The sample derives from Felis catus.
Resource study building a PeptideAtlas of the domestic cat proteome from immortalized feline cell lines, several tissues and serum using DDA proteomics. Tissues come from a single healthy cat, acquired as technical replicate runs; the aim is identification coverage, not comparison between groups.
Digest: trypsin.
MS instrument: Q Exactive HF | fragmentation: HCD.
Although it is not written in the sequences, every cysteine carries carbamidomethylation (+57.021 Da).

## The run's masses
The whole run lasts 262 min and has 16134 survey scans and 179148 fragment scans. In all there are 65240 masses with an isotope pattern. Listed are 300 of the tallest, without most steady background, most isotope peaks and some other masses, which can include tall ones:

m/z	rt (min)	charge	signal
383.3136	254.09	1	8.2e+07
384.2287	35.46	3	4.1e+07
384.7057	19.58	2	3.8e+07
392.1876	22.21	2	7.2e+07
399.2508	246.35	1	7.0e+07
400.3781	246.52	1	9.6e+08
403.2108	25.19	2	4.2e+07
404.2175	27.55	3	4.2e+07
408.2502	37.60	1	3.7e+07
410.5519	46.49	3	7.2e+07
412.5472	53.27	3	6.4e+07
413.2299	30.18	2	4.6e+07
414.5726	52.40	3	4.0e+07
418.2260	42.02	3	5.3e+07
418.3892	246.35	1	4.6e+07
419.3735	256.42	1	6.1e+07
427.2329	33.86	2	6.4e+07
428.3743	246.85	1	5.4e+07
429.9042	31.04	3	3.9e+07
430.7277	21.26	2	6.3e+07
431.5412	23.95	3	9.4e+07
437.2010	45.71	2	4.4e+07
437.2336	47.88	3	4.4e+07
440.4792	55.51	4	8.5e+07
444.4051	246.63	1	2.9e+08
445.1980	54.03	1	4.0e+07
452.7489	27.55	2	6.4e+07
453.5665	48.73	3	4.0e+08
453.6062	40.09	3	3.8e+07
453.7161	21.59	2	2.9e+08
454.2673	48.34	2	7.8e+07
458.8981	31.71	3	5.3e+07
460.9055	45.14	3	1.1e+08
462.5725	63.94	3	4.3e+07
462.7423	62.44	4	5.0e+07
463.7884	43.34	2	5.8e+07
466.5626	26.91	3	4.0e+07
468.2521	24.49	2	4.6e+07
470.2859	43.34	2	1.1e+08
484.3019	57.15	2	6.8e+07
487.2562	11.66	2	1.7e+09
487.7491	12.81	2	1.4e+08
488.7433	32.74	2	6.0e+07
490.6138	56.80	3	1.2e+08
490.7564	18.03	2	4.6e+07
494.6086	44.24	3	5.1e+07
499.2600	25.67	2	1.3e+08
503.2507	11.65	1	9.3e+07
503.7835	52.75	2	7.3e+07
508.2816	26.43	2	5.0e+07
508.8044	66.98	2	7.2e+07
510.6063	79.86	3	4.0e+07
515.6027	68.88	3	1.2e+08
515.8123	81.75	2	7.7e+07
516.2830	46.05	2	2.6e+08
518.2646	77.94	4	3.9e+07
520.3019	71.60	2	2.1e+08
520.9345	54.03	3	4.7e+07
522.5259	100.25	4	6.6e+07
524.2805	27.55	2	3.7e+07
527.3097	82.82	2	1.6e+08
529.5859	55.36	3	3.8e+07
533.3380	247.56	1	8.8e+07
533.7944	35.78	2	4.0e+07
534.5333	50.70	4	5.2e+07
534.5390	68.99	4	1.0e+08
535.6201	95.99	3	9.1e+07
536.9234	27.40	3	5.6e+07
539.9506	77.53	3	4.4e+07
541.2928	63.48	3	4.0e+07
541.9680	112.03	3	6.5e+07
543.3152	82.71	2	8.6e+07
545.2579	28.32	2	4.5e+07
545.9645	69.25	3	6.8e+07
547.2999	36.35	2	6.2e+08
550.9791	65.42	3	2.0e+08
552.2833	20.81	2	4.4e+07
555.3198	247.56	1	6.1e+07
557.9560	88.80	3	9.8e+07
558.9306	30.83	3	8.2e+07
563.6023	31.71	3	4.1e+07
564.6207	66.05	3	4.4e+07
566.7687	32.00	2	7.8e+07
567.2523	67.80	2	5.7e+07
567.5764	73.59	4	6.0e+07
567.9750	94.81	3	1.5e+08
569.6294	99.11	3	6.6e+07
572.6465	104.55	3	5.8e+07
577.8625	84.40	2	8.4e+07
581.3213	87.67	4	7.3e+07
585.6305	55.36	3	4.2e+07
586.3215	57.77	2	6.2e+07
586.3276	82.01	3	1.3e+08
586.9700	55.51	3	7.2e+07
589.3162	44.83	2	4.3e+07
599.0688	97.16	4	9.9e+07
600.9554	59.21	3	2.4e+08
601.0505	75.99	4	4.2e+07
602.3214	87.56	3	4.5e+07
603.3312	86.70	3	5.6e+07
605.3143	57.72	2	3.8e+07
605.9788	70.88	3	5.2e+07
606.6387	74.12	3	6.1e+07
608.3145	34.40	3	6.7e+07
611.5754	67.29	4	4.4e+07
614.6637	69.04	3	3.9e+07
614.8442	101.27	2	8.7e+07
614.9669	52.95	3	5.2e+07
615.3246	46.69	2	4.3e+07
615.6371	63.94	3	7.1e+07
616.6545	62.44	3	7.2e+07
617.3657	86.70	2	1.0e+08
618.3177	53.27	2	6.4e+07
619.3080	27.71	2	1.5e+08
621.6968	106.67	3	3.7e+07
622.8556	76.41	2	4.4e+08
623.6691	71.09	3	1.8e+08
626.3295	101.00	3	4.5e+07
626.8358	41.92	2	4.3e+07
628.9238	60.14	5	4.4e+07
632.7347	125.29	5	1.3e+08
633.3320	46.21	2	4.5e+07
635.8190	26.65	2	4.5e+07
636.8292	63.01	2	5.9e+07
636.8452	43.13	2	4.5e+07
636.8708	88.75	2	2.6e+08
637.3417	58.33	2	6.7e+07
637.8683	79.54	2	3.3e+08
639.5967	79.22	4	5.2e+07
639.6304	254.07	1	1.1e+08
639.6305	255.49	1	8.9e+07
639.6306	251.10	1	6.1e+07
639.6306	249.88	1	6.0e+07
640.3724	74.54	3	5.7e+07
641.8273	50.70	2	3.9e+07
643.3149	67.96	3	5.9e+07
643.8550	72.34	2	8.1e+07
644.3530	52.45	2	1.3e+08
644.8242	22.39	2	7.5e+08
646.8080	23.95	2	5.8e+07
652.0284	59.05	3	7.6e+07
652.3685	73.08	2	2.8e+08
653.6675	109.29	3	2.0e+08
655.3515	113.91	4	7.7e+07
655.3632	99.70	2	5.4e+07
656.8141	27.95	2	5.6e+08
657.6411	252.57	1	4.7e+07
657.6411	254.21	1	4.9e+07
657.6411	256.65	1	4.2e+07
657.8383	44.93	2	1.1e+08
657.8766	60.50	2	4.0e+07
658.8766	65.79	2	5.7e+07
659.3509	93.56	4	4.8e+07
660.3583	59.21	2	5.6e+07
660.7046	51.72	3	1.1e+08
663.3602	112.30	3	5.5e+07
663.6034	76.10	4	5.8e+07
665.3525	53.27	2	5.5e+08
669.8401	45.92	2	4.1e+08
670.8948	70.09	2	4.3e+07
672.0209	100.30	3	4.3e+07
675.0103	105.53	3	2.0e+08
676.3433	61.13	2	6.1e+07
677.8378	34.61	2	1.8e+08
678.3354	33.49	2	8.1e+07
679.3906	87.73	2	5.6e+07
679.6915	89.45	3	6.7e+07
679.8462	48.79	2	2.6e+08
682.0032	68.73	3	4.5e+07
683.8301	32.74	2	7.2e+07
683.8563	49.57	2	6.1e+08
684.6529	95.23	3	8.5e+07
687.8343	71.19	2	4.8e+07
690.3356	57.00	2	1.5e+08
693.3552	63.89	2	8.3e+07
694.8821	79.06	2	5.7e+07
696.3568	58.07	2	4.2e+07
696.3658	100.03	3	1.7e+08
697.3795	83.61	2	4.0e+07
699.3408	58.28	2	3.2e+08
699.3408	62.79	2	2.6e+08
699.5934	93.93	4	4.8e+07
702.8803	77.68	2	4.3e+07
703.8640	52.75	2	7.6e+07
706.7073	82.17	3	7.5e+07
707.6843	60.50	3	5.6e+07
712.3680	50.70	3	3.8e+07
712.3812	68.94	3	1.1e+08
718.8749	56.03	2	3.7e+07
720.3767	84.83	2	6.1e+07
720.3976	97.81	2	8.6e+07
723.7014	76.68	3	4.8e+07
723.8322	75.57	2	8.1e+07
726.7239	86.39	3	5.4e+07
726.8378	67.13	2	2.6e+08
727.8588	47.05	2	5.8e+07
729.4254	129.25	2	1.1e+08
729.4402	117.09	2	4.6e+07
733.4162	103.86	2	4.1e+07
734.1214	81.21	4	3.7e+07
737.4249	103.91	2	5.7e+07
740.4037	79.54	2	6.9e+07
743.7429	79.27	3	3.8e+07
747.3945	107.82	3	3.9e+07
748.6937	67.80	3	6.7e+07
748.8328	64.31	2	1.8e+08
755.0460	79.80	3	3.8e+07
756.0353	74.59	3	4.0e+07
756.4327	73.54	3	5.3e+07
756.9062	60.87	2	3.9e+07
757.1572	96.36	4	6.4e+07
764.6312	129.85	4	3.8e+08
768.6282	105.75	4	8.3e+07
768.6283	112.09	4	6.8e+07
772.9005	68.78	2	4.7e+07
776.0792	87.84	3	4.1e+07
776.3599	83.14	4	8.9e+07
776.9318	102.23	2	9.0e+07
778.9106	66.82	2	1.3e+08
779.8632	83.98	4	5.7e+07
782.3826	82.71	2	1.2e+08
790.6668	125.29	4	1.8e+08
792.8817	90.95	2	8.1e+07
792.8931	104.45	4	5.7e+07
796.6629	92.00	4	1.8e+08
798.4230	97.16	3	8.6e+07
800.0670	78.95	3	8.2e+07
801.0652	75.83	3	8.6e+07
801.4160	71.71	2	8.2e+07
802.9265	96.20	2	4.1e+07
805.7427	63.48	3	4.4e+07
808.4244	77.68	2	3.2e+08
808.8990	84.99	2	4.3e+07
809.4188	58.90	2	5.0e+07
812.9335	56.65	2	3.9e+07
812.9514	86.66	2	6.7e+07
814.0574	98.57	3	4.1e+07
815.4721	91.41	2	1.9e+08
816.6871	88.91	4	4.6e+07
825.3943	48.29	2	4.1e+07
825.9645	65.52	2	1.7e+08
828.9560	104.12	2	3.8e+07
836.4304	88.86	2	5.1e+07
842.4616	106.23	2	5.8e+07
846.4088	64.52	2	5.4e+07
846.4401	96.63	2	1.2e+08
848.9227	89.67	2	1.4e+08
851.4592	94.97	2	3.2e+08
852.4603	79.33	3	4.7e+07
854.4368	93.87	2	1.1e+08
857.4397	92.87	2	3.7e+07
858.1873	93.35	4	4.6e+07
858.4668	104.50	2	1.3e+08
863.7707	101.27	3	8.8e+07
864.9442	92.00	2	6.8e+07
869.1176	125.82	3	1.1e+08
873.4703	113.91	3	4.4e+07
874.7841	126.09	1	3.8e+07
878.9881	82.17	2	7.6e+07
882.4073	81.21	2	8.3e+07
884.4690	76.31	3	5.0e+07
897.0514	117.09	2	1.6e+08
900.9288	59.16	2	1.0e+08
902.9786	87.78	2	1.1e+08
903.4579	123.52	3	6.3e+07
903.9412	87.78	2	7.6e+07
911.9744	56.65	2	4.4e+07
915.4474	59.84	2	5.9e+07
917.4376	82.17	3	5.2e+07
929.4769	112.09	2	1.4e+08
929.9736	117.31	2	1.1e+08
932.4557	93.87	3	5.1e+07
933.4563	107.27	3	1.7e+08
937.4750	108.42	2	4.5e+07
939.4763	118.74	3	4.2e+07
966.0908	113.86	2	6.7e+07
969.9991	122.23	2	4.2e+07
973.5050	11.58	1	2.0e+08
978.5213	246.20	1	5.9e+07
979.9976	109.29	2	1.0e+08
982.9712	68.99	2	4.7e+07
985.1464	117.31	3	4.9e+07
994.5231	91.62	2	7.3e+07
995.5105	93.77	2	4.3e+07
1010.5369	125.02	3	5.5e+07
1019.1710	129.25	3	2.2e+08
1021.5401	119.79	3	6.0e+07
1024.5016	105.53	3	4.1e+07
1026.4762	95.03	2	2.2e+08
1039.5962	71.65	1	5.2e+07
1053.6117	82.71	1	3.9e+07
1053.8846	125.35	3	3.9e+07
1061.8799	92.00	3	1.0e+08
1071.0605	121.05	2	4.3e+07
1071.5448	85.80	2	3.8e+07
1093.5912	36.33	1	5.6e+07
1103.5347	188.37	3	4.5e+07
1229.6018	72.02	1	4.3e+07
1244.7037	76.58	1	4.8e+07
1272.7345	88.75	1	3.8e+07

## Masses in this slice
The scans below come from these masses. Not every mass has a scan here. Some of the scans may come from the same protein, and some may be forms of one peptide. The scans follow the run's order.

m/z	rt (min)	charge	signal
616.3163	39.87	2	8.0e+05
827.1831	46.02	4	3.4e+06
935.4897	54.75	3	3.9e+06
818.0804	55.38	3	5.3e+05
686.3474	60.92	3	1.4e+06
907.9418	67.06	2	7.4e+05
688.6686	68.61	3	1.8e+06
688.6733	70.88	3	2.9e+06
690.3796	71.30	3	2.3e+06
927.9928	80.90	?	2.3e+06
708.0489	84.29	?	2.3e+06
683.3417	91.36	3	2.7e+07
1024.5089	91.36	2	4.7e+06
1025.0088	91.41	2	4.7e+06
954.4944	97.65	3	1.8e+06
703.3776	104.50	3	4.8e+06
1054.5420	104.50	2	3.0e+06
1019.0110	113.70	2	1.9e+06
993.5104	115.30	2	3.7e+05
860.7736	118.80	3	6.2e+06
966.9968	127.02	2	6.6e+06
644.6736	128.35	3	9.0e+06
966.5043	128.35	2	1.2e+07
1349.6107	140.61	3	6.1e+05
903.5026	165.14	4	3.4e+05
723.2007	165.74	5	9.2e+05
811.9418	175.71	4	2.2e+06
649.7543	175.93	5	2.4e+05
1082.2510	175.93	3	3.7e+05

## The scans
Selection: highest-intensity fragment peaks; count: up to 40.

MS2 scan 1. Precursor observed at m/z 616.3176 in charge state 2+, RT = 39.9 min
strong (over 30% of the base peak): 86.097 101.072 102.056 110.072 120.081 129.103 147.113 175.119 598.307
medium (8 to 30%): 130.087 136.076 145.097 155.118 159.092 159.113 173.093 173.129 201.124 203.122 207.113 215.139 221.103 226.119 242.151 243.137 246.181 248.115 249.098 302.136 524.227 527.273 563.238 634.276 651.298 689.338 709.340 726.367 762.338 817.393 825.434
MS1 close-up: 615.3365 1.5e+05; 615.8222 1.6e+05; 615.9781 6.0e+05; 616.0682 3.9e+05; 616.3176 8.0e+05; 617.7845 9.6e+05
Peak labels: 175.119 y1, 689.338 y5, 817.393 y6, 173.093 b2, 302.136 b3, 145.097 a2, 86.097 immonium L/I, 101.072 immonium Q, 102.056 immonium E, 159.092 immonium W
Peptide: TAELQAQWER [firm, 99%]
Protein: Spectrin beta chain (SPTBN2, A0ABI8ASC8)
Probably co-isolated: QHWQAQLEVQASQHR, 3+, precursor 615.98. Ions: 527.273 y4, 598.307 y5, 651.298 b5, 726.367 y6, 825.434 y7

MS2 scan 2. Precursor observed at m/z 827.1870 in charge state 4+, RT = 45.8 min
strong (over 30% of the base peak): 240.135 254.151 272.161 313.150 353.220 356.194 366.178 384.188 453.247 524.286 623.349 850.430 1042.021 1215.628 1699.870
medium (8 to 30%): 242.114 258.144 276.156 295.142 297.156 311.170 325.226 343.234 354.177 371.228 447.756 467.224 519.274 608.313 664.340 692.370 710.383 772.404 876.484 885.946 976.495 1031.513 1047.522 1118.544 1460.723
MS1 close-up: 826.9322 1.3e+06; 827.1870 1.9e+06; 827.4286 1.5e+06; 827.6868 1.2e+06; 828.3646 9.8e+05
Peak labels: 276.156 y2, 519.274 y4, 976.495 y8, 1047.522 y9, 1215.628 y11, 608.313 y11^2+, 1460.723 y14, 1699.870 y17, 850.430 y17^2+, 885.946 y18^2+, 1042.021 y22^2+, 272.161 b3, 371.228 b4, 258.144 y2-H2O, 254.151 b3-H2O, 353.220 b4-H2O, 876.484 b11-H2O, 343.234 a4, 240.135 int. AAP, 242.114 int. PGS, 297.156 int. AAPG, 311.170 int. AAPA, 313.150 int. APGS, 354.177 int. PAGGA, 384.188 int. PGSAA, 453.247 int. PAGGAV
Peptide: LASVPAGGAVAVSAAPGSAAPAAGSTPAAAEEKKDEK picked at isotope +1 [good, 90%]
Protein: Large ribosomal subunit protein P2 (RPLP2, A0ABI7W5G5)

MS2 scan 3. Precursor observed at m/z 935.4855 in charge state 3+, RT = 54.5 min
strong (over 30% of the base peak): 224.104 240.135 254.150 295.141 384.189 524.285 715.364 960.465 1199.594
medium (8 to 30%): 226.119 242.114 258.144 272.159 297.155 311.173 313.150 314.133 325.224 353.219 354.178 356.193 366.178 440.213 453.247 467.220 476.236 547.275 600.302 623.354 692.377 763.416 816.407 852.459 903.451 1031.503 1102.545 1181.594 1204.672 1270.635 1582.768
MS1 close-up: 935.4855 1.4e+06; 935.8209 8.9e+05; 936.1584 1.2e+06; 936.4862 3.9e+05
Peak labels: 476.236 y4, 547.275 y5, 715.364 y7, 816.407 y8, 903.451 y9, 960.465 y10, 1031.503 y11, 1102.545 y12, 1199.594 y13, 600.302 y13^2+, 1270.635 y14, 1582.768 y18, 272.159 b3, 258.144 y2-H2O, 1181.594 y13-H2O, 254.150 b3-H2O, 353.219 b4-H2O, 1204.672 b15-H2O, 224.104 int. PGS-H2O, 226.119 int. PAG, 240.135 int. AAP, 242.114 int. PGS, 297.155 int. AAPG, 311.173 int. AAPA, 313.150 int. APGS, 354.178 int. PAGGA, 384.189 int. PGSAA, 440.213 int. PAAAE, 453.247 int. PAGGAV
Peptide: LASVPAGGAVAVSAAPGSAAPAAGSTPAAAEEK [good, 90%]
Protein: Large ribosomal subunit protein P2 (RPLP2, A0ABI7W5G5)

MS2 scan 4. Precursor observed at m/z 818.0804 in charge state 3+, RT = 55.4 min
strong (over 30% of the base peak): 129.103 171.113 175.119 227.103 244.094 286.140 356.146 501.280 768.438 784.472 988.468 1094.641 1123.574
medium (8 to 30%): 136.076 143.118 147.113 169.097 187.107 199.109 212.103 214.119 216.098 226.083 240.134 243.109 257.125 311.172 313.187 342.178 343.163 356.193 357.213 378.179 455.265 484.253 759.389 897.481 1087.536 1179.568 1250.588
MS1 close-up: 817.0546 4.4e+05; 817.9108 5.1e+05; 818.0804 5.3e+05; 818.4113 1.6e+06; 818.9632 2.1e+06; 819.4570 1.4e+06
Peak labels: 175.119 y1, 501.280 y5, 768.438 y8, 897.481 y9, 1123.574 y11, 313.187 b3, 455.265 b5, 484.253 y5-NH3, 216.098 int. ASG, 257.125 int. NAA, 356.146 int. EPE, 356.193 int. VNAA, 357.213 int. AIAT
Peptide: VVNAAIATASSASGEPEEPAVPSAAR [good, 90%]
Protein: Spectrin beta chain (SPTBN2, A0ABI8ASC8)
Probably co-isolated: LGDVYVNDAFGTAHR, 2+, precursor 817.90. Ions: 171.113 b2, 286.140 b3, 759.389 y7, 988.468 y9, 1087.536 y10, 1250.588 y11

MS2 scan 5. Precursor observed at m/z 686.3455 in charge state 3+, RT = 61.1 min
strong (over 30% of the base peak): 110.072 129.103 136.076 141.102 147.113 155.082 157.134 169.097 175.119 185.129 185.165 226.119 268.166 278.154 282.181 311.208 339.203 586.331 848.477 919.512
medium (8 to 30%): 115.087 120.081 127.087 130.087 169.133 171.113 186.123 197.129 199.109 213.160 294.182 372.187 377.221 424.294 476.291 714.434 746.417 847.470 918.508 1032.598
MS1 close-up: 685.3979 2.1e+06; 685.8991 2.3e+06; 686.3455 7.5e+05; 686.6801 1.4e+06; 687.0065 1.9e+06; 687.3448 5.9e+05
Peak labels: 175.119 y1, 746.417 y7, 213.160 b2, 282.181 b3-H2O, 185.165 a2, 110.072 immonium H, 120.081 immonium F
Peptide: LVSSPELGHDEFSTQALAR [tentative, 60%]
Protein: Spectrin beta chain (SPTBN2, A0ABI8ASC8), if the peptide is right
Probably co-isolated: LGPALATGNVVVMK, 2+, precursor 685.40. Ions: 147.113 y1, 171.113 b2, 268.166 b3, 278.154 y2, 339.203 b4, 377.221 y3, 476.291 y4, 847.470 y8, 918.508 y9

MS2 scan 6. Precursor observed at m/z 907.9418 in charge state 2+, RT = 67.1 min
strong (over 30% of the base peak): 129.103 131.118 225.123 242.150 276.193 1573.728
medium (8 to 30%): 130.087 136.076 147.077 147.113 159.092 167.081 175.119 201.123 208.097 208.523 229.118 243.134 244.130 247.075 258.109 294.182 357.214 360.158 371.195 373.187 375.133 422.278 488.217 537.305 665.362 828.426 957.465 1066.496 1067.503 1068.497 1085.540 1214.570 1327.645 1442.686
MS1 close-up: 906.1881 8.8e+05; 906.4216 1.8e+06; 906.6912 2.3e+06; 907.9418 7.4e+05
Peak labels: 147.113 y1, 294.182 y2, 422.278 y3, 537.305 y4, 665.362 y5, 828.426 y6, 957.465 y7, 1085.540 y8, 1214.570 y9, 1327.645 y10, 1442.686 y11, 1573.728 y12, 242.150 b2, 373.187 b3, 488.217 b4, 129.103 y1-H2O, 130.087 y1-NH3, 1067.503 y8-H2O, 1068.497 y8-NH3, 225.123 b2-NH3, 201.123 int. DL-CO, 229.118 int. DL, 243.134 int. LE, 244.130 int. DK, 247.075 int. MD, 258.109 int. EQ, 360.158 int. MDL, 371.195 int. LEQ, 375.133 int. QMD, 136.076 immonium Y
Peptide: LQMDLEQEYQDKFK [firm, 99%]
Protein: 1-phosphatidylinositol 4,5-bisphosphate phosphodiesterase (PLCB1, A0ABI7X739)

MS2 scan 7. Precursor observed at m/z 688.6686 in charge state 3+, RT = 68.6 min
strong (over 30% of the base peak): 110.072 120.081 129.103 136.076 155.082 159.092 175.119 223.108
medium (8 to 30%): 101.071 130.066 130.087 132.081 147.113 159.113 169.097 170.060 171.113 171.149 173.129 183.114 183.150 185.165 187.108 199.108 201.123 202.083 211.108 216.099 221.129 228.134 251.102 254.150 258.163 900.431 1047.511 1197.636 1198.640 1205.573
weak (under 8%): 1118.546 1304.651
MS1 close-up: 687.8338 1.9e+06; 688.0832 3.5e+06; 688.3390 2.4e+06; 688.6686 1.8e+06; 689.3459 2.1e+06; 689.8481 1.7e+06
Peak labels: 175.119 y1, 228.134 b2, 900.431 y8-CH4SO, 1047.511 y9-CH4SO, 1118.546 y10-CH4SO, 1205.573 y11-CH4SO, 211.108 b2-NH3, 110.072 immonium H, 120.081 immonium F
Peptide: LNNTPGVVSAFSTMM(ox)SVHR [speculative, 30%]; or LNNTPGVVSAFSTM(ox)MSVHR [speculative, 30%]
The peaks do not settle the modification site.
Protein: ATP synthase peripheral stalk subunit OSCP, mitochondrial (ATP5PO, A0ABI7YNG7), if the peptide is right

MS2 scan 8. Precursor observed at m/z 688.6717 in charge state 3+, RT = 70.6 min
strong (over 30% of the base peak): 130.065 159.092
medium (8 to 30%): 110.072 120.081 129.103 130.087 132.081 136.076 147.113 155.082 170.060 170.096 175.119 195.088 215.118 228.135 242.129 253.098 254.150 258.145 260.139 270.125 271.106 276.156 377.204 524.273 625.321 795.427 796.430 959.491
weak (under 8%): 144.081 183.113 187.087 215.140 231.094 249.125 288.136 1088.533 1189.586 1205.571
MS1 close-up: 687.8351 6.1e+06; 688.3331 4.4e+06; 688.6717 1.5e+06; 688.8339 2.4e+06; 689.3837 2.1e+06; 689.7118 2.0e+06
Peak labels: 175.119 y1, 228.135 b2, 795.427 b8, 1205.571 y11-CH4SO, 110.072 immonium H, 120.081 immonium F
Peptide: LNNTPGVVSAFSTM(ox)MSVHR [speculative, 30%]; or LNNTPGVVSAFSTMM(ox)SVHR [speculative, 25%]
The peaks do not settle the modification site.
Protein: ATP synthase peripheral stalk subunit OSCP, mitochondrial (ATP5PO, A0ABI7YNG7), if the peptide is right

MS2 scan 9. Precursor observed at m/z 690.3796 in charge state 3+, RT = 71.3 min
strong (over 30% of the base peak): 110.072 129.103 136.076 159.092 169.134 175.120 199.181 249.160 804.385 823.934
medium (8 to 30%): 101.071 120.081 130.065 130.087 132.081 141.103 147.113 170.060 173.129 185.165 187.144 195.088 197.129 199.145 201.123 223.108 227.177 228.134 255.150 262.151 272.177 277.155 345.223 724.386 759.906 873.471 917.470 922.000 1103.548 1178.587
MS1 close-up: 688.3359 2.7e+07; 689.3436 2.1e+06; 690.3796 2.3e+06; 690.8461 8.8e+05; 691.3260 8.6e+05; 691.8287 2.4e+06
Peak labels: 175.120 y1, 724.386 y5, 1178.587 y9, 759.906 y12^2+, 823.934 y13^2+, 873.471 y14^2+, 922.000 y15^2+, 227.177 b2, 199.181 a2, 101.071 immonium Q, 110.072 immonium H, 136.076 immonium Y
Peptide: ILPVQAIRPGYHYICLR [good, 90%]
Protein: 1-phosphatidylinositol 4,5-bisphosphate phosphodiesterase (PLCB1, A0ABI7X739)

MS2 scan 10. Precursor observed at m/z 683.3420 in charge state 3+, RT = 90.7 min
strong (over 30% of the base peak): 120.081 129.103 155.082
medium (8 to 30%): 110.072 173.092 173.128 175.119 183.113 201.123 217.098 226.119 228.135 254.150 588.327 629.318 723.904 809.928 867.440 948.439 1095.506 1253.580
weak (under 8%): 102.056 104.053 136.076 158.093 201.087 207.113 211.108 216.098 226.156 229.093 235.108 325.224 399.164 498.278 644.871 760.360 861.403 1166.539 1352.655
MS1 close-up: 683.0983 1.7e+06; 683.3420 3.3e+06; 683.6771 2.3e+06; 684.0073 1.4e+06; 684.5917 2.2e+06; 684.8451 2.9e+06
Peak labels: 175.119 y1, 498.278 y4, 629.318 y5, 760.360 y6, 861.403 y7, 948.439 y8, 1095.506 y9, 1166.539 y10, 1253.580 y11, 1352.655 y12, 228.135 b2, 158.093 y1-NH3, 211.108 b2-NH3, 155.082 int. PG, 207.113 int. FS-CO, 216.098 int. NT, 217.098 int. FS-H2O, 229.093 int. NN, 235.108 int. FS, 254.150 int. PGV, 104.053 immonium M, 110.072 immonium H, 120.081 immonium F
Peptide: LNNTPGVVSAFSTMMSVHR [firm, 99%]
Protein: ATP synthase peripheral stalk subunit OSCP, mitochondrial (ATP5PO, A0ABI7YNG7)

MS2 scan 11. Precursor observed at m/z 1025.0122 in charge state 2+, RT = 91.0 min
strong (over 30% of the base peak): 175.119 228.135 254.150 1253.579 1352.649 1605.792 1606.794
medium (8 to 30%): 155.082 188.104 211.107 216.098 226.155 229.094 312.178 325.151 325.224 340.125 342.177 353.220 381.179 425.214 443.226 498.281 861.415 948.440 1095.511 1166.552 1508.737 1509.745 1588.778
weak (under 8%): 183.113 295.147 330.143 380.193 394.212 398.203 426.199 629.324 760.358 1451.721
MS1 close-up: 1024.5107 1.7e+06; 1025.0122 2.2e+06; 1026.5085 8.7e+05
Peak labels: 175.119 y1, 312.178 y2, 498.281 y4, 629.324 y5, 760.358 y6, 861.415 y7, 948.440 y8, 1095.511 y9, 1166.552 y10, 1253.579 y11, 1352.649 y12, 1451.721 y13, 1508.737 y14, 1605.792 y15, 228.135 b2, 342.177 b3, 443.226 b4, 1588.778 y15-NH3, 211.107 b2-NH3, 325.151 b3-NH3, 425.214 b4-H2O, 426.199 b4-NH3, 155.082 int. PG, 188.104 int. NT-CO, 216.098 int. NT, 229.094 int. NN, 254.150 int. PGV, 330.143 int. NNT, 353.220 int. PGVV, 1509.745 y14 iso1, 1606.794 y15 iso1
Peptide: LNNTPGVVSAFSTMMSVHR picked at isotope +1 [firm, 99%]
Protein: ATP synthase peripheral stalk subunit OSCP, mitochondrial (ATP5PO, A0ABI7YNG7)

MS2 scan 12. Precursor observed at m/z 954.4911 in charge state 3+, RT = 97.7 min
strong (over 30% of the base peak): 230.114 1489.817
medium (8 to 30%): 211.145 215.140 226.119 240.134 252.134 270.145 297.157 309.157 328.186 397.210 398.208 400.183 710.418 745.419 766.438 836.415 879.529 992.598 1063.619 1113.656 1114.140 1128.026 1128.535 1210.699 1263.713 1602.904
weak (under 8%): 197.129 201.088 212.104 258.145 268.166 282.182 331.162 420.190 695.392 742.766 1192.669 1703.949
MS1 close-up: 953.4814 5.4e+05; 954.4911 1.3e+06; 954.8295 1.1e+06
Peak labels: 695.392 y6, 766.438 y7, 879.529 y8, 992.598 y9, 1063.619 y10, 1192.669 y11, 1263.713 y12, 1489.817 y14, 745.419 y14^2+, 1602.904 y15, 1703.949 y16, 230.114 b2, 331.162 b3, 212.104 b2-H2O, 400.183 b4-H2O, 197.129 int. TL-H2O, 201.088 int. EA, 211.145 int. LP, 215.140 int. TL, 226.119 int. GPA, 240.134 int. SVA-H2O, 252.134 int. PAT-H2O, 258.145 int. SVA, 270.145 int. PAT
Peptide: TQTSVASEEGPATLPEAEALLAQHAALR [good, 90%]
Protein: Spectrin beta chain (SPTBN2, A0ABI8ASC8)

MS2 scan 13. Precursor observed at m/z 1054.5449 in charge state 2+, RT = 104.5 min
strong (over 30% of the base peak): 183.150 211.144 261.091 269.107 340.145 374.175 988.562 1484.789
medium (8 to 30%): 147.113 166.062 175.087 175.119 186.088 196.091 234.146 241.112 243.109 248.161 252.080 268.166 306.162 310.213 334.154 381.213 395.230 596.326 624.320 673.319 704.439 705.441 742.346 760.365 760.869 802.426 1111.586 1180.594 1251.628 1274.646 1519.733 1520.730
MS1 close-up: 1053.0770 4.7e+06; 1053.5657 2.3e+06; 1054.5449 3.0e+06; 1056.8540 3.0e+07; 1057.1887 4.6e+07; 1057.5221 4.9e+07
Peak labels: 175.119 y1, 988.562 y9, 1274.646 y12, 1484.789 y14, 261.091 b2, 374.175 b3, 624.320 b5, 802.426 y15-H2O^2+, 596.326 a5, 268.166 int. PLG
Peptide: MELLHPLGNDSPIAGFLQR [good, 90%]
Protein: VOC domain-containing protein (MCEE, A0ABI7X4Y2)
Probably co-isolated: MHAAYVRPGGVHQDLPLGLMDDIYEFSK, 3+, precursor 1053.85. Ions: 147.113 y1, 234.146 y2, 269.107 b2, 340.145 b3, 381.213 y3, 673.319 y5, 1519.733 b14

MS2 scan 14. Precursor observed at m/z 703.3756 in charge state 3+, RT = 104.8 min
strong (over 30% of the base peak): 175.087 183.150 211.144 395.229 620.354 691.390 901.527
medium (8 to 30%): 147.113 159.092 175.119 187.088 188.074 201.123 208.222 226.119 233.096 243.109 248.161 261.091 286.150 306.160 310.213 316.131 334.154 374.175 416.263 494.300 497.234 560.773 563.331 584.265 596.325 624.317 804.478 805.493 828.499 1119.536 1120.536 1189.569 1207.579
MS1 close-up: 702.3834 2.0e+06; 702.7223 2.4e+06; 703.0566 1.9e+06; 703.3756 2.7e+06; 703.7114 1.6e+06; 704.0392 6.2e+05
The same neutral mass as scan 13, in a different charge state and at about the same time. Recurring here: that scan's b2, b3, b5 and y1.
Peak labels: 175.119 y1, 416.263 y3, 563.331 y4, 620.354 y5, 691.390 y6, 804.478 y7, 901.527 y8, 261.091 b2, 374.175 b3, 624.317 b5, 560.773 b10^2+, 1207.579 b11, 286.150 y2-NH3, 1189.569 b11-H2O, 233.096 a2, 596.325 a5, 183.150 int. PL-CO, 211.144 int. PL, 497.234 int. PLGND, 584.265 int. PLGNDS
Peptide: MELLHPLGNDSPIAGFLQR [firm, 99%]
Protein: VOC domain-containing protein (MCEE, A0ABI7X4Y2)

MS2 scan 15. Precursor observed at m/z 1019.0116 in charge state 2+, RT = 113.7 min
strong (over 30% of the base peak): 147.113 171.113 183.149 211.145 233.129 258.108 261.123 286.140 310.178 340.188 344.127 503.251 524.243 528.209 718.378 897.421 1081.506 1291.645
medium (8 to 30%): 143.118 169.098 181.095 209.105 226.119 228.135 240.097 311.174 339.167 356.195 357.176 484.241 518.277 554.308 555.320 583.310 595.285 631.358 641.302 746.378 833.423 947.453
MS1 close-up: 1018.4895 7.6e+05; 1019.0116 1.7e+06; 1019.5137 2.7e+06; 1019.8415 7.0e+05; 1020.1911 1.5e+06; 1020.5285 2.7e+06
Peak labels: 147.113 y1, 310.178 y2, 554.308 y4, 897.421 y7, 1081.506 y9, 1291.645 y11, 261.123 b2, 503.251 b4, 746.378 b7, 356.195 b3-H2O, 233.129 a2, 718.378 a7, 340.188 int. PLE, 344.127 int. PMD, 484.241 int. PLESG, 528.209 int. PSPMD, 583.310 int. PLESGV
Peptide: YPLESGVPLPSPMDLMYK [good, 90%]
Protein: 1-phosphatidylinositol 4,5-bisphosphate phosphodiesterase (PLCB1, A0ABI7X739)

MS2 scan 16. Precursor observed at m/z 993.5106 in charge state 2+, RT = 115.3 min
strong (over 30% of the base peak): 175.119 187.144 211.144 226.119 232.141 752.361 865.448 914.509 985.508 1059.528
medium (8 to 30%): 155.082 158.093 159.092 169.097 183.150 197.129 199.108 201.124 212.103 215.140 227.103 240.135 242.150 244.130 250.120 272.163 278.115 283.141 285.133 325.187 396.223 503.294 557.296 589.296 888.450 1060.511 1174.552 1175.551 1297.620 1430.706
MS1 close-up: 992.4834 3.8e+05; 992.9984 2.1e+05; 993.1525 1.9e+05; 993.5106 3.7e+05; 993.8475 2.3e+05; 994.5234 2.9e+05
Peak labels: 1430.706 y12, 215.140 b2, 272.163 b3, 197.129 b2-H2O, 325.187 b4-H2O, 396.223 b5-H2O, 187.144 a2, 159.092 immonium W
Peptide: TLGAAAAGPELAELQEMWK [tentative, 60%]
Protein: Spectrin beta chain (SPTBN2, A0ABI8ASC8), if the peptide is right

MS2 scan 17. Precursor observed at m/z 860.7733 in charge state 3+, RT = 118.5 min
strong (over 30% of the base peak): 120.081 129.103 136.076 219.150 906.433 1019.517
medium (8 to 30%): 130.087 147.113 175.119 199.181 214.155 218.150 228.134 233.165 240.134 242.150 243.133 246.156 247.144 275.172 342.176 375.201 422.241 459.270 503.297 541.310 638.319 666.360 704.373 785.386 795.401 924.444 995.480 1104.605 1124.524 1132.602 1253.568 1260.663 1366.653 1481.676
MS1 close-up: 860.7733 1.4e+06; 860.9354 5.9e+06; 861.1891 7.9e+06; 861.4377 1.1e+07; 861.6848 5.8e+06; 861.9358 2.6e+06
Peak labels: 147.113 y1, 218.150 y2, 275.172 y3, 422.241 y4, 638.319 y6, 785.386 y7, 247.144 b2, 129.103 y1-H2O, 130.087 y1-NH3, 995.480 y9-NH3, 219.150 a2, 342.176 int. LNN, 375.201 int. FLN, 120.081 immonium F
Peptide: VFLNNLCPRPEIDNIFSEFGAK [good, 90%]
Protein: 1-phosphatidylinositol 4,5-bisphosphate phosphodiesterase (PLCB1, A0ABI7X739)

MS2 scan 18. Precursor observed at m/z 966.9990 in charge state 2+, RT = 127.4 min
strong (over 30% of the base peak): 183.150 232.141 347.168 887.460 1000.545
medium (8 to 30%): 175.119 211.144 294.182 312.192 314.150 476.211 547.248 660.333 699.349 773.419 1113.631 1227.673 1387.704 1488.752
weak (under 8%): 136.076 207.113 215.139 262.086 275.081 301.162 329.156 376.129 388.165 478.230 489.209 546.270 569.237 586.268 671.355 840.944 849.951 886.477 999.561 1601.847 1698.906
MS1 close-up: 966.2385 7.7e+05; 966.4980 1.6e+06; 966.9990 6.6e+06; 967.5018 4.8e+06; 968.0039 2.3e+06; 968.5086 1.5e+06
Peak labels: 175.119 y1, 232.141 y2, 347.168 y3, 476.211 y4, 547.248 y5, 660.333 y6, 773.419 y7, 887.460 y8, 1000.545 y9, 1113.631 y10, 1227.673 y11, 1387.704 y12, 1488.752 y13, 1601.847 y14, 849.951 y15^2+, 329.156 y3-H2O, 840.944 y15-H2O^2+, 314.150 b3-H2O, 207.113 a2, 183.150 int. PL-CO, 211.144 int. PL, 215.139 int. LT, 262.086 int. TC, 275.081 int. CN, 294.182 int. PLT-H2O, 312.192 int. PLT, 376.129 int. TCN, 388.165 int. CNL, 586.268 int. PLTCN, 699.349 int. PLTCNL
Peptide: FSPLTCNLINLLAEN(deam)GR [firm, 99%]
Protein: ATP synthase peripheral stalk subunit OSCP, mitochondrial (ATP5PO, A0ABI7YNG7)

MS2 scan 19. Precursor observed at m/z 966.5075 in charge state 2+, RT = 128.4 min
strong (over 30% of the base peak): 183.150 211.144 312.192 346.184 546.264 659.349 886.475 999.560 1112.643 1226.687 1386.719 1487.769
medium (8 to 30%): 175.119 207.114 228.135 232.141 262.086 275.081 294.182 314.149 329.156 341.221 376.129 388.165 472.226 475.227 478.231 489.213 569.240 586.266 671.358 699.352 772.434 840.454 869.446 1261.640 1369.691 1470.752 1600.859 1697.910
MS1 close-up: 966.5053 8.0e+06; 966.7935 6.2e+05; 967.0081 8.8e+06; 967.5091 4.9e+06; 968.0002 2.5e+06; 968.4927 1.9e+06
Compared with scan 18, the neutral mass is about 0.98 Da lighter. Shared peaks include that scan's y1 and y2. Moved by the same mass: scan 18's y3 to 346.184, y4 to 475.227, y5 to 546.264, y6 to 659.349, y7 to 772.434.
Peak labels: 175.119 y1, 232.141 y2, 346.184 y3, 475.227 y4, 546.264 y5, 659.349 y6, 772.434 y7, 886.475 y8, 999.560 y9, 1112.643 y10, 1226.687 y11, 1487.769 y13, 1600.859 y14, 1697.910 y15, 329.156 y3-NH3, 869.446 y8-NH3, 1369.691 y12-NH3, 1470.752 y13-NH3, 840.454 y15-H2O^2+, 314.149 b3-H2O, 207.114 a2, 183.150 int. PL-CO, 211.144 int. PL, 228.135 int. NL, 262.086 int. TC, 275.081 int. CN, 294.182 int. PLT-H2O, 312.192 int. PLT, 341.221 int. NLI, 376.129 int. TCN, 388.165 int. CNL, 472.226 int. PLTC, 489.213 int. LTCN, 586.266 int. PLTCN, 699.352 int. PLTCNL
Peptide: FSPLTCNLINLLAENGR [firm, 99%]
Protein: ATP synthase peripheral stalk subunit OSCP, mitochondrial (ATP5PO, A0ABI7YNG7)

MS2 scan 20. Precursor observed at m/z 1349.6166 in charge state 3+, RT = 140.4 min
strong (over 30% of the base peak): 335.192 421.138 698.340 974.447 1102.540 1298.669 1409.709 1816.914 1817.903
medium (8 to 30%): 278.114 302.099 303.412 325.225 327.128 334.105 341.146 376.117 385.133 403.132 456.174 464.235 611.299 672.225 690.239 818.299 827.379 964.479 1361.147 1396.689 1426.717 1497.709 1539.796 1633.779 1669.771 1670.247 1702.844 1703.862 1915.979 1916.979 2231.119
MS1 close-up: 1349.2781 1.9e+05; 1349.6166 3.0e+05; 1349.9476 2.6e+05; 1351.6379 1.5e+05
Peak labels: 335.192 y3, 464.235 y4, 611.299 y5, 698.340 y6, 827.379 y7, 974.447 y8, 1102.540 y9, 1298.669 y11, 1426.717 y12, 1539.796 y13, 1816.914 y15, 1915.979 y16, 2231.119 y19, 1361.147 y23^2+, 1497.709 y26^2+, 1669.771 y30^2+, 421.138 b4, 1409.709 y12-NH3, 403.132 b4-H2O, 690.239 b7-H2O, 818.299 b9-H2O, 278.114 a3, 302.099 int. DEG, 325.225 int. PVK, 334.105 int. SMD, 376.117 int. MDE, 1817.903 y15 iso1, 1916.979 y16 iso1
Peptide: SSMDEGTAGSEAMATEEMSN(deam)LVNYIQPVKFESFETSK picked at isotope +1 [tentative, 60%]; or SSMDEGTAGSEAMATEEMSNLVN(deam)YIQPVKFESFETSK picked at isotope +1 [speculative, 30%]
Protein: 1-phosphatidylinositol 4,5-bisphosphate phosphodiesterase (PLCB1, A0ABI7X739)

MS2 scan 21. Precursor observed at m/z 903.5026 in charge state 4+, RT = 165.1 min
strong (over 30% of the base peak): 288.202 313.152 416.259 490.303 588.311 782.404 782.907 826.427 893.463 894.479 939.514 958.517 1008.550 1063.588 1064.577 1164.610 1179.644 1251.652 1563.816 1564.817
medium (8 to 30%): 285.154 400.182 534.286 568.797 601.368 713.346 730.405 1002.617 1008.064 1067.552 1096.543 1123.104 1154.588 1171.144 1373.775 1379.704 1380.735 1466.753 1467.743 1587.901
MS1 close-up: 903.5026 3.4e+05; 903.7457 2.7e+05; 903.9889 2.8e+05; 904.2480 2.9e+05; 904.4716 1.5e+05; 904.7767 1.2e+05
Peak labels: 490.303 y4, 1002.617 y8, 1373.775 y11, 1587.901 y13, 958.517 y16^2+, 1008.064 y17^2+, 1123.104 y19^2+, 1179.644 y20^2+, 713.346 b7, 826.427 b8, 939.514 b9, 534.286 b10^2+, 1154.588 b11, 601.368 y5-NH3, 1063.588 y18-H2O^2+, 1171.144 y20-NH3^2+, 568.797 b11-H2O^2+
Peptide: APAKTEDLIQSVLTEVEAQTIEELKQQKPFVK [good, 90%]
Protein: 1-phosphatidylinositol 4,5-bisphosphate phosphodiesterase (PLCB1, A0ABI7X739)

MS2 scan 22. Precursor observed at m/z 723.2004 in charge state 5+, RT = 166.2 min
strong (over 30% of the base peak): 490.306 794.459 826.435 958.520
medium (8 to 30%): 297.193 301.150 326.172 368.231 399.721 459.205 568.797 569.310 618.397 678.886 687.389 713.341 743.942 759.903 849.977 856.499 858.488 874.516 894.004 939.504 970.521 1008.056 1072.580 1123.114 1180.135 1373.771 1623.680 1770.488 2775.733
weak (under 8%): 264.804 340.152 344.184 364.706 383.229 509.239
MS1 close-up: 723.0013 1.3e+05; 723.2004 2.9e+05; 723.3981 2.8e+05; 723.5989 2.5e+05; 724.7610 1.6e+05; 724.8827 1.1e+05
Peak labels: 490.306 y4, 618.397 y5, 874.516 y7, 1373.771 y11, 687.389 y11^2+, 743.942 y12^2+, 794.459 y13^2+, 858.488 y14^2+, 894.004 y15^2+, 958.520 y16^2+, 1008.056 y17^2+, 1072.580 y18^2+, 1123.114 y19^2+, 1770.488 y31^2+, 368.231 b4, 713.341 b7, 826.435 b8, 939.504 b9, 678.886 y11-NH3^2+, 849.977 y14-NH3^2+, 568.797 b11-H2O^2+, 297.193 int. PAK, 301.150 int. AQT, 326.172 int. LTE-H2O, 344.184 int. LTE, 459.205 int. TEDL
Peptide: APAKTEDLIQSVLTEVEAQTIEELKQQKPFVK picked at isotope +1 [good, 95%]
Protein: 1-phosphatidylinositol 4,5-bisphosphate phosphodiesterase (PLCB1, A0ABI7X739)

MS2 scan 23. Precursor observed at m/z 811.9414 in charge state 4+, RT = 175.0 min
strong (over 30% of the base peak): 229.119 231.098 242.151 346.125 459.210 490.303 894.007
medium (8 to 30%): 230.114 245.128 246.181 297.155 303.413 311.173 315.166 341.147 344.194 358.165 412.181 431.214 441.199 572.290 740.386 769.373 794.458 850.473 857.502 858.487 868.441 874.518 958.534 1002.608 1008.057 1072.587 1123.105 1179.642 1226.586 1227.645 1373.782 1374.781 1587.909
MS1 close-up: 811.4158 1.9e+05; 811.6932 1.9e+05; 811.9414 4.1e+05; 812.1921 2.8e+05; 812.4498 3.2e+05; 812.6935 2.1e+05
Peak labels: 246.181 y2, 490.303 y4, 874.518 y7, 1002.608 y8, 1373.782 y11, 1587.909 y13, 794.458 y13^2+, 858.487 y14^2+, 894.007 y15^2+, 958.534 y16^2+, 1008.057 y17^2+, 1072.587 y18^2+, 1123.105 y19^2+, 1179.642 y20^2+, 231.098 b2, 346.125 b3, 459.210 b4, 572.290 b5, 441.199 b4-H2O, 769.373 b7-H2O, 868.441 b8-H2O, 431.214 a4, 229.119 int. DL, 230.114 int. QT, 242.151 int. IQ, 245.128 int. PF, 297.155 int. QSV-H2O, 315.166 int. QSV, 344.194 int. PFV, 1374.781 y11 iso1
Peptide: TEDLIQSVLTEVEAQTIEELKQQKPFVK picked at isotope +1 [firm, 99%]
Protein: 1-phosphatidylinositol 4,5-bisphosphate phosphodiesterase (PLCB1, A0ABI7X739)

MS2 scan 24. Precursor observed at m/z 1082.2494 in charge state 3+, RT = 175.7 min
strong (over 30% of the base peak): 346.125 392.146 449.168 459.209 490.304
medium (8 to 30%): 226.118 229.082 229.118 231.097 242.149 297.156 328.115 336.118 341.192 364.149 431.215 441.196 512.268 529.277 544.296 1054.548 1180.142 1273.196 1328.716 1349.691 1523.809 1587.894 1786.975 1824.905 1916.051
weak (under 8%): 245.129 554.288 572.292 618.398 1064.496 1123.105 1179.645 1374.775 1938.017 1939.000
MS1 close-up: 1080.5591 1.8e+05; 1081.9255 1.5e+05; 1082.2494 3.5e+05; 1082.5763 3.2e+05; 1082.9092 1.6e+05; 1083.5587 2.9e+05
Peak labels: 490.304 y4, 618.398 y5, 1587.894 y13, 1916.051 y16, 1123.105 y19^2+, 1179.645 y20^2+, 231.097 b2, 346.125 b3, 459.209 b4, 572.292 b5, 1328.716 b12, 328.115 b3-H2O, 441.196 b4-H2O, 554.288 b5-H2O, 431.215 a4, 544.296 a5, 229.118 int. DL, 242.149 int. IQ, 245.129 int. PF, 1180.142 y20^2+ iso1
Peptide: TEDLIQSVLTEVEAQTIEELKQQKPFVK picked at isotope +1 [fair, 70%]; or TEDLIQ(deam)SVLTEVEAQTIEELKQQKPFVK [speculative, 5%]; or TEDLIQSVLTEVEAQTIEELKQ(deam)QKPFVK [speculative, 5%]; or TEDLIQSVLTEVEAQTIEELKQQ(deam)KPFVK [speculative, 5%]
The extra dalton could be deamidation or an isotope peak.
Protein: 1-phosphatidylinositol 4,5-bisphosphate phosphodiesterase (PLCB1, A0ABI7X739)

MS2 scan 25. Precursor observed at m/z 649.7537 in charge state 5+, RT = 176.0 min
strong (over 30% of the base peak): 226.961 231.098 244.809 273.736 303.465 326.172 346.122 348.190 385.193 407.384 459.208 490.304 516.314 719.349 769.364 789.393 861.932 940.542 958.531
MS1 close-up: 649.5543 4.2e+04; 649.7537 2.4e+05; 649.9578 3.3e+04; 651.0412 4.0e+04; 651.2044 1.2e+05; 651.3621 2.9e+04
Peak labels: 490.304 y4, 958.531 y16^2+, 231.098 b2, 346.122 b3, 459.208 b4
Peptide: TEDLIQSVLTEVEAQTIEELKQQKPFVK picked at isotope +1 [tentative, 55%]
Protein: 1-phosphatidylinositol 4,5-bisphosphate phosphodiesterase (PLCB1, A0ABI7X739), if the peptide is right

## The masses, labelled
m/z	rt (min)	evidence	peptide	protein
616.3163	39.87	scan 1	TAELQAQWER	SPTBN2
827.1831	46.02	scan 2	LASVPAGGAVAVSAAPGSAAPAAGSTPAAAEEKKDEK picked at isotope +1	RPLP2
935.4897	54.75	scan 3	LASVPAGGAVAVSAAPGSAAPAAGSTPAAAEEK	RPLP2
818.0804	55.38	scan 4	VVNAAIATASSASGEPEEPAVPSAAR	SPTBN2
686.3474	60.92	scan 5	LVSSPELGHDEFSTQALAR (uncertain)	SPTBN2, if the peptide is right
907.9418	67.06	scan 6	LQMDLEQEYQDKFK	PLCB1
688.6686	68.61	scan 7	LNNTPGVVSAFSTMM(ox)SVHR (only a guess)	ATP5PO, if the peptide is right
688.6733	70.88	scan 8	LNNTPGVVSAFSTM(ox)MSVHR (only a guess)	ATP5PO, if the peptide is right
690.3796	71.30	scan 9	ILPVQAIRPGYHYICLR	PLCB1
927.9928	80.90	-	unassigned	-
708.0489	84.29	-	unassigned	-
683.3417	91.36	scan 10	LNNTPGVVSAFSTMMSVHR	ATP5PO
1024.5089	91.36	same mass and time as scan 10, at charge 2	LNNTPGVVSAFSTMMSVHR	ATP5PO
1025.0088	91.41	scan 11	LNNTPGVVSAFSTMMSVHR picked at isotope +1	ATP5PO
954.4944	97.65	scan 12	TQTSVASEEGPATLPEAEALLAQHAALR	SPTBN2
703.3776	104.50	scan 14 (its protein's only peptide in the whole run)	MELLHPLGNDSPIAGFLQR	MCEE (rests on one peptide)
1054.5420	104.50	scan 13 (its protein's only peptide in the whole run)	MELLHPLGNDSPIAGFLQR	MCEE (rests on one peptide)
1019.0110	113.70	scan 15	YPLESGVPLPSPMDLMYK	PLCB1
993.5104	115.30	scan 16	TLGAAAAGPELAELQEMWK (uncertain)	SPTBN2, if the peptide is right
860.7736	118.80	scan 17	VFLNNLCPRPEIDNIFSEFGAK	PLCB1
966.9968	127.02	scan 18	FSPLTCNLINLLAEN(deam)GR	ATP5PO
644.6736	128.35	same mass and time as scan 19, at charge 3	FSPLTCNLINLLAENGR	ATP5PO
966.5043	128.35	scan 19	FSPLTCNLINLLAENGR	ATP5PO
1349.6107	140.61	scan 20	SSMDEGTAGSEAMATEEMSN(deam)LVNYIQPVKFESFETSK picked at isotope +1 (uncertain)	PLCB1
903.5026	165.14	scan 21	APAKTEDLIQSVLTEVEAQTIEELKQQKPFVK	PLCB1
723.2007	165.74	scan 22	APAKTEDLIQSVLTEVEAQTIEELKQQKPFVK picked at isotope +1	PLCB1
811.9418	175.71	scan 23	TEDLIQSVLTEVEAQTIEELKQQKPFVK picked at isotope +1	PLCB1
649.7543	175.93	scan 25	TEDLIQSVLTEVEAQTIEELKQQKPFVK picked at isotope +1 (uncertain)	PLCB1, if the peptide is right
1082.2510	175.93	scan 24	TEDLIQSVLTEVEAQTIEELKQQKPFVK picked at isotope +1 (uncertain)	PLCB1

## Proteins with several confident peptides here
- Scans 1, 4 and 12: 3 peptides of Spectrin beta chain (SPTBN2, A0ABI8ASC8). These scans cover residues 746-755, 1108-1135 and 2346-2371 of its 2414 residues. Scans 5 and 16 may belong here too.
- Scans 2 and 3: 2 peptides of Large ribosomal subunit protein P2 (RPLP2, A0ABI7W5G5). These scans cover residues 62-98 of its 115 residues.
- Scans 6, 9, 15, 17, 20, 21, 22, 23 and 24: 7 peptides of 1-phosphatidylinositol 4,5-bisphosphate phosphodiesterase (PLCB1, A0ABI7X739). These scans cover residues 214-235, 444-461, 523-559, 761-777, 890-921 and 1142-1155 of its 1216 residues. Scan 25 may belong here too.
- Scans 10, 11, 18 and 19: 2 peptides of ATP synthase peripheral stalk subunit OSCP, mitochondrial (ATP5PO, A0ABI7YNG7). These scans cover residues 101-136 of its 214 residues. Scans 7 and 8 may belong here too.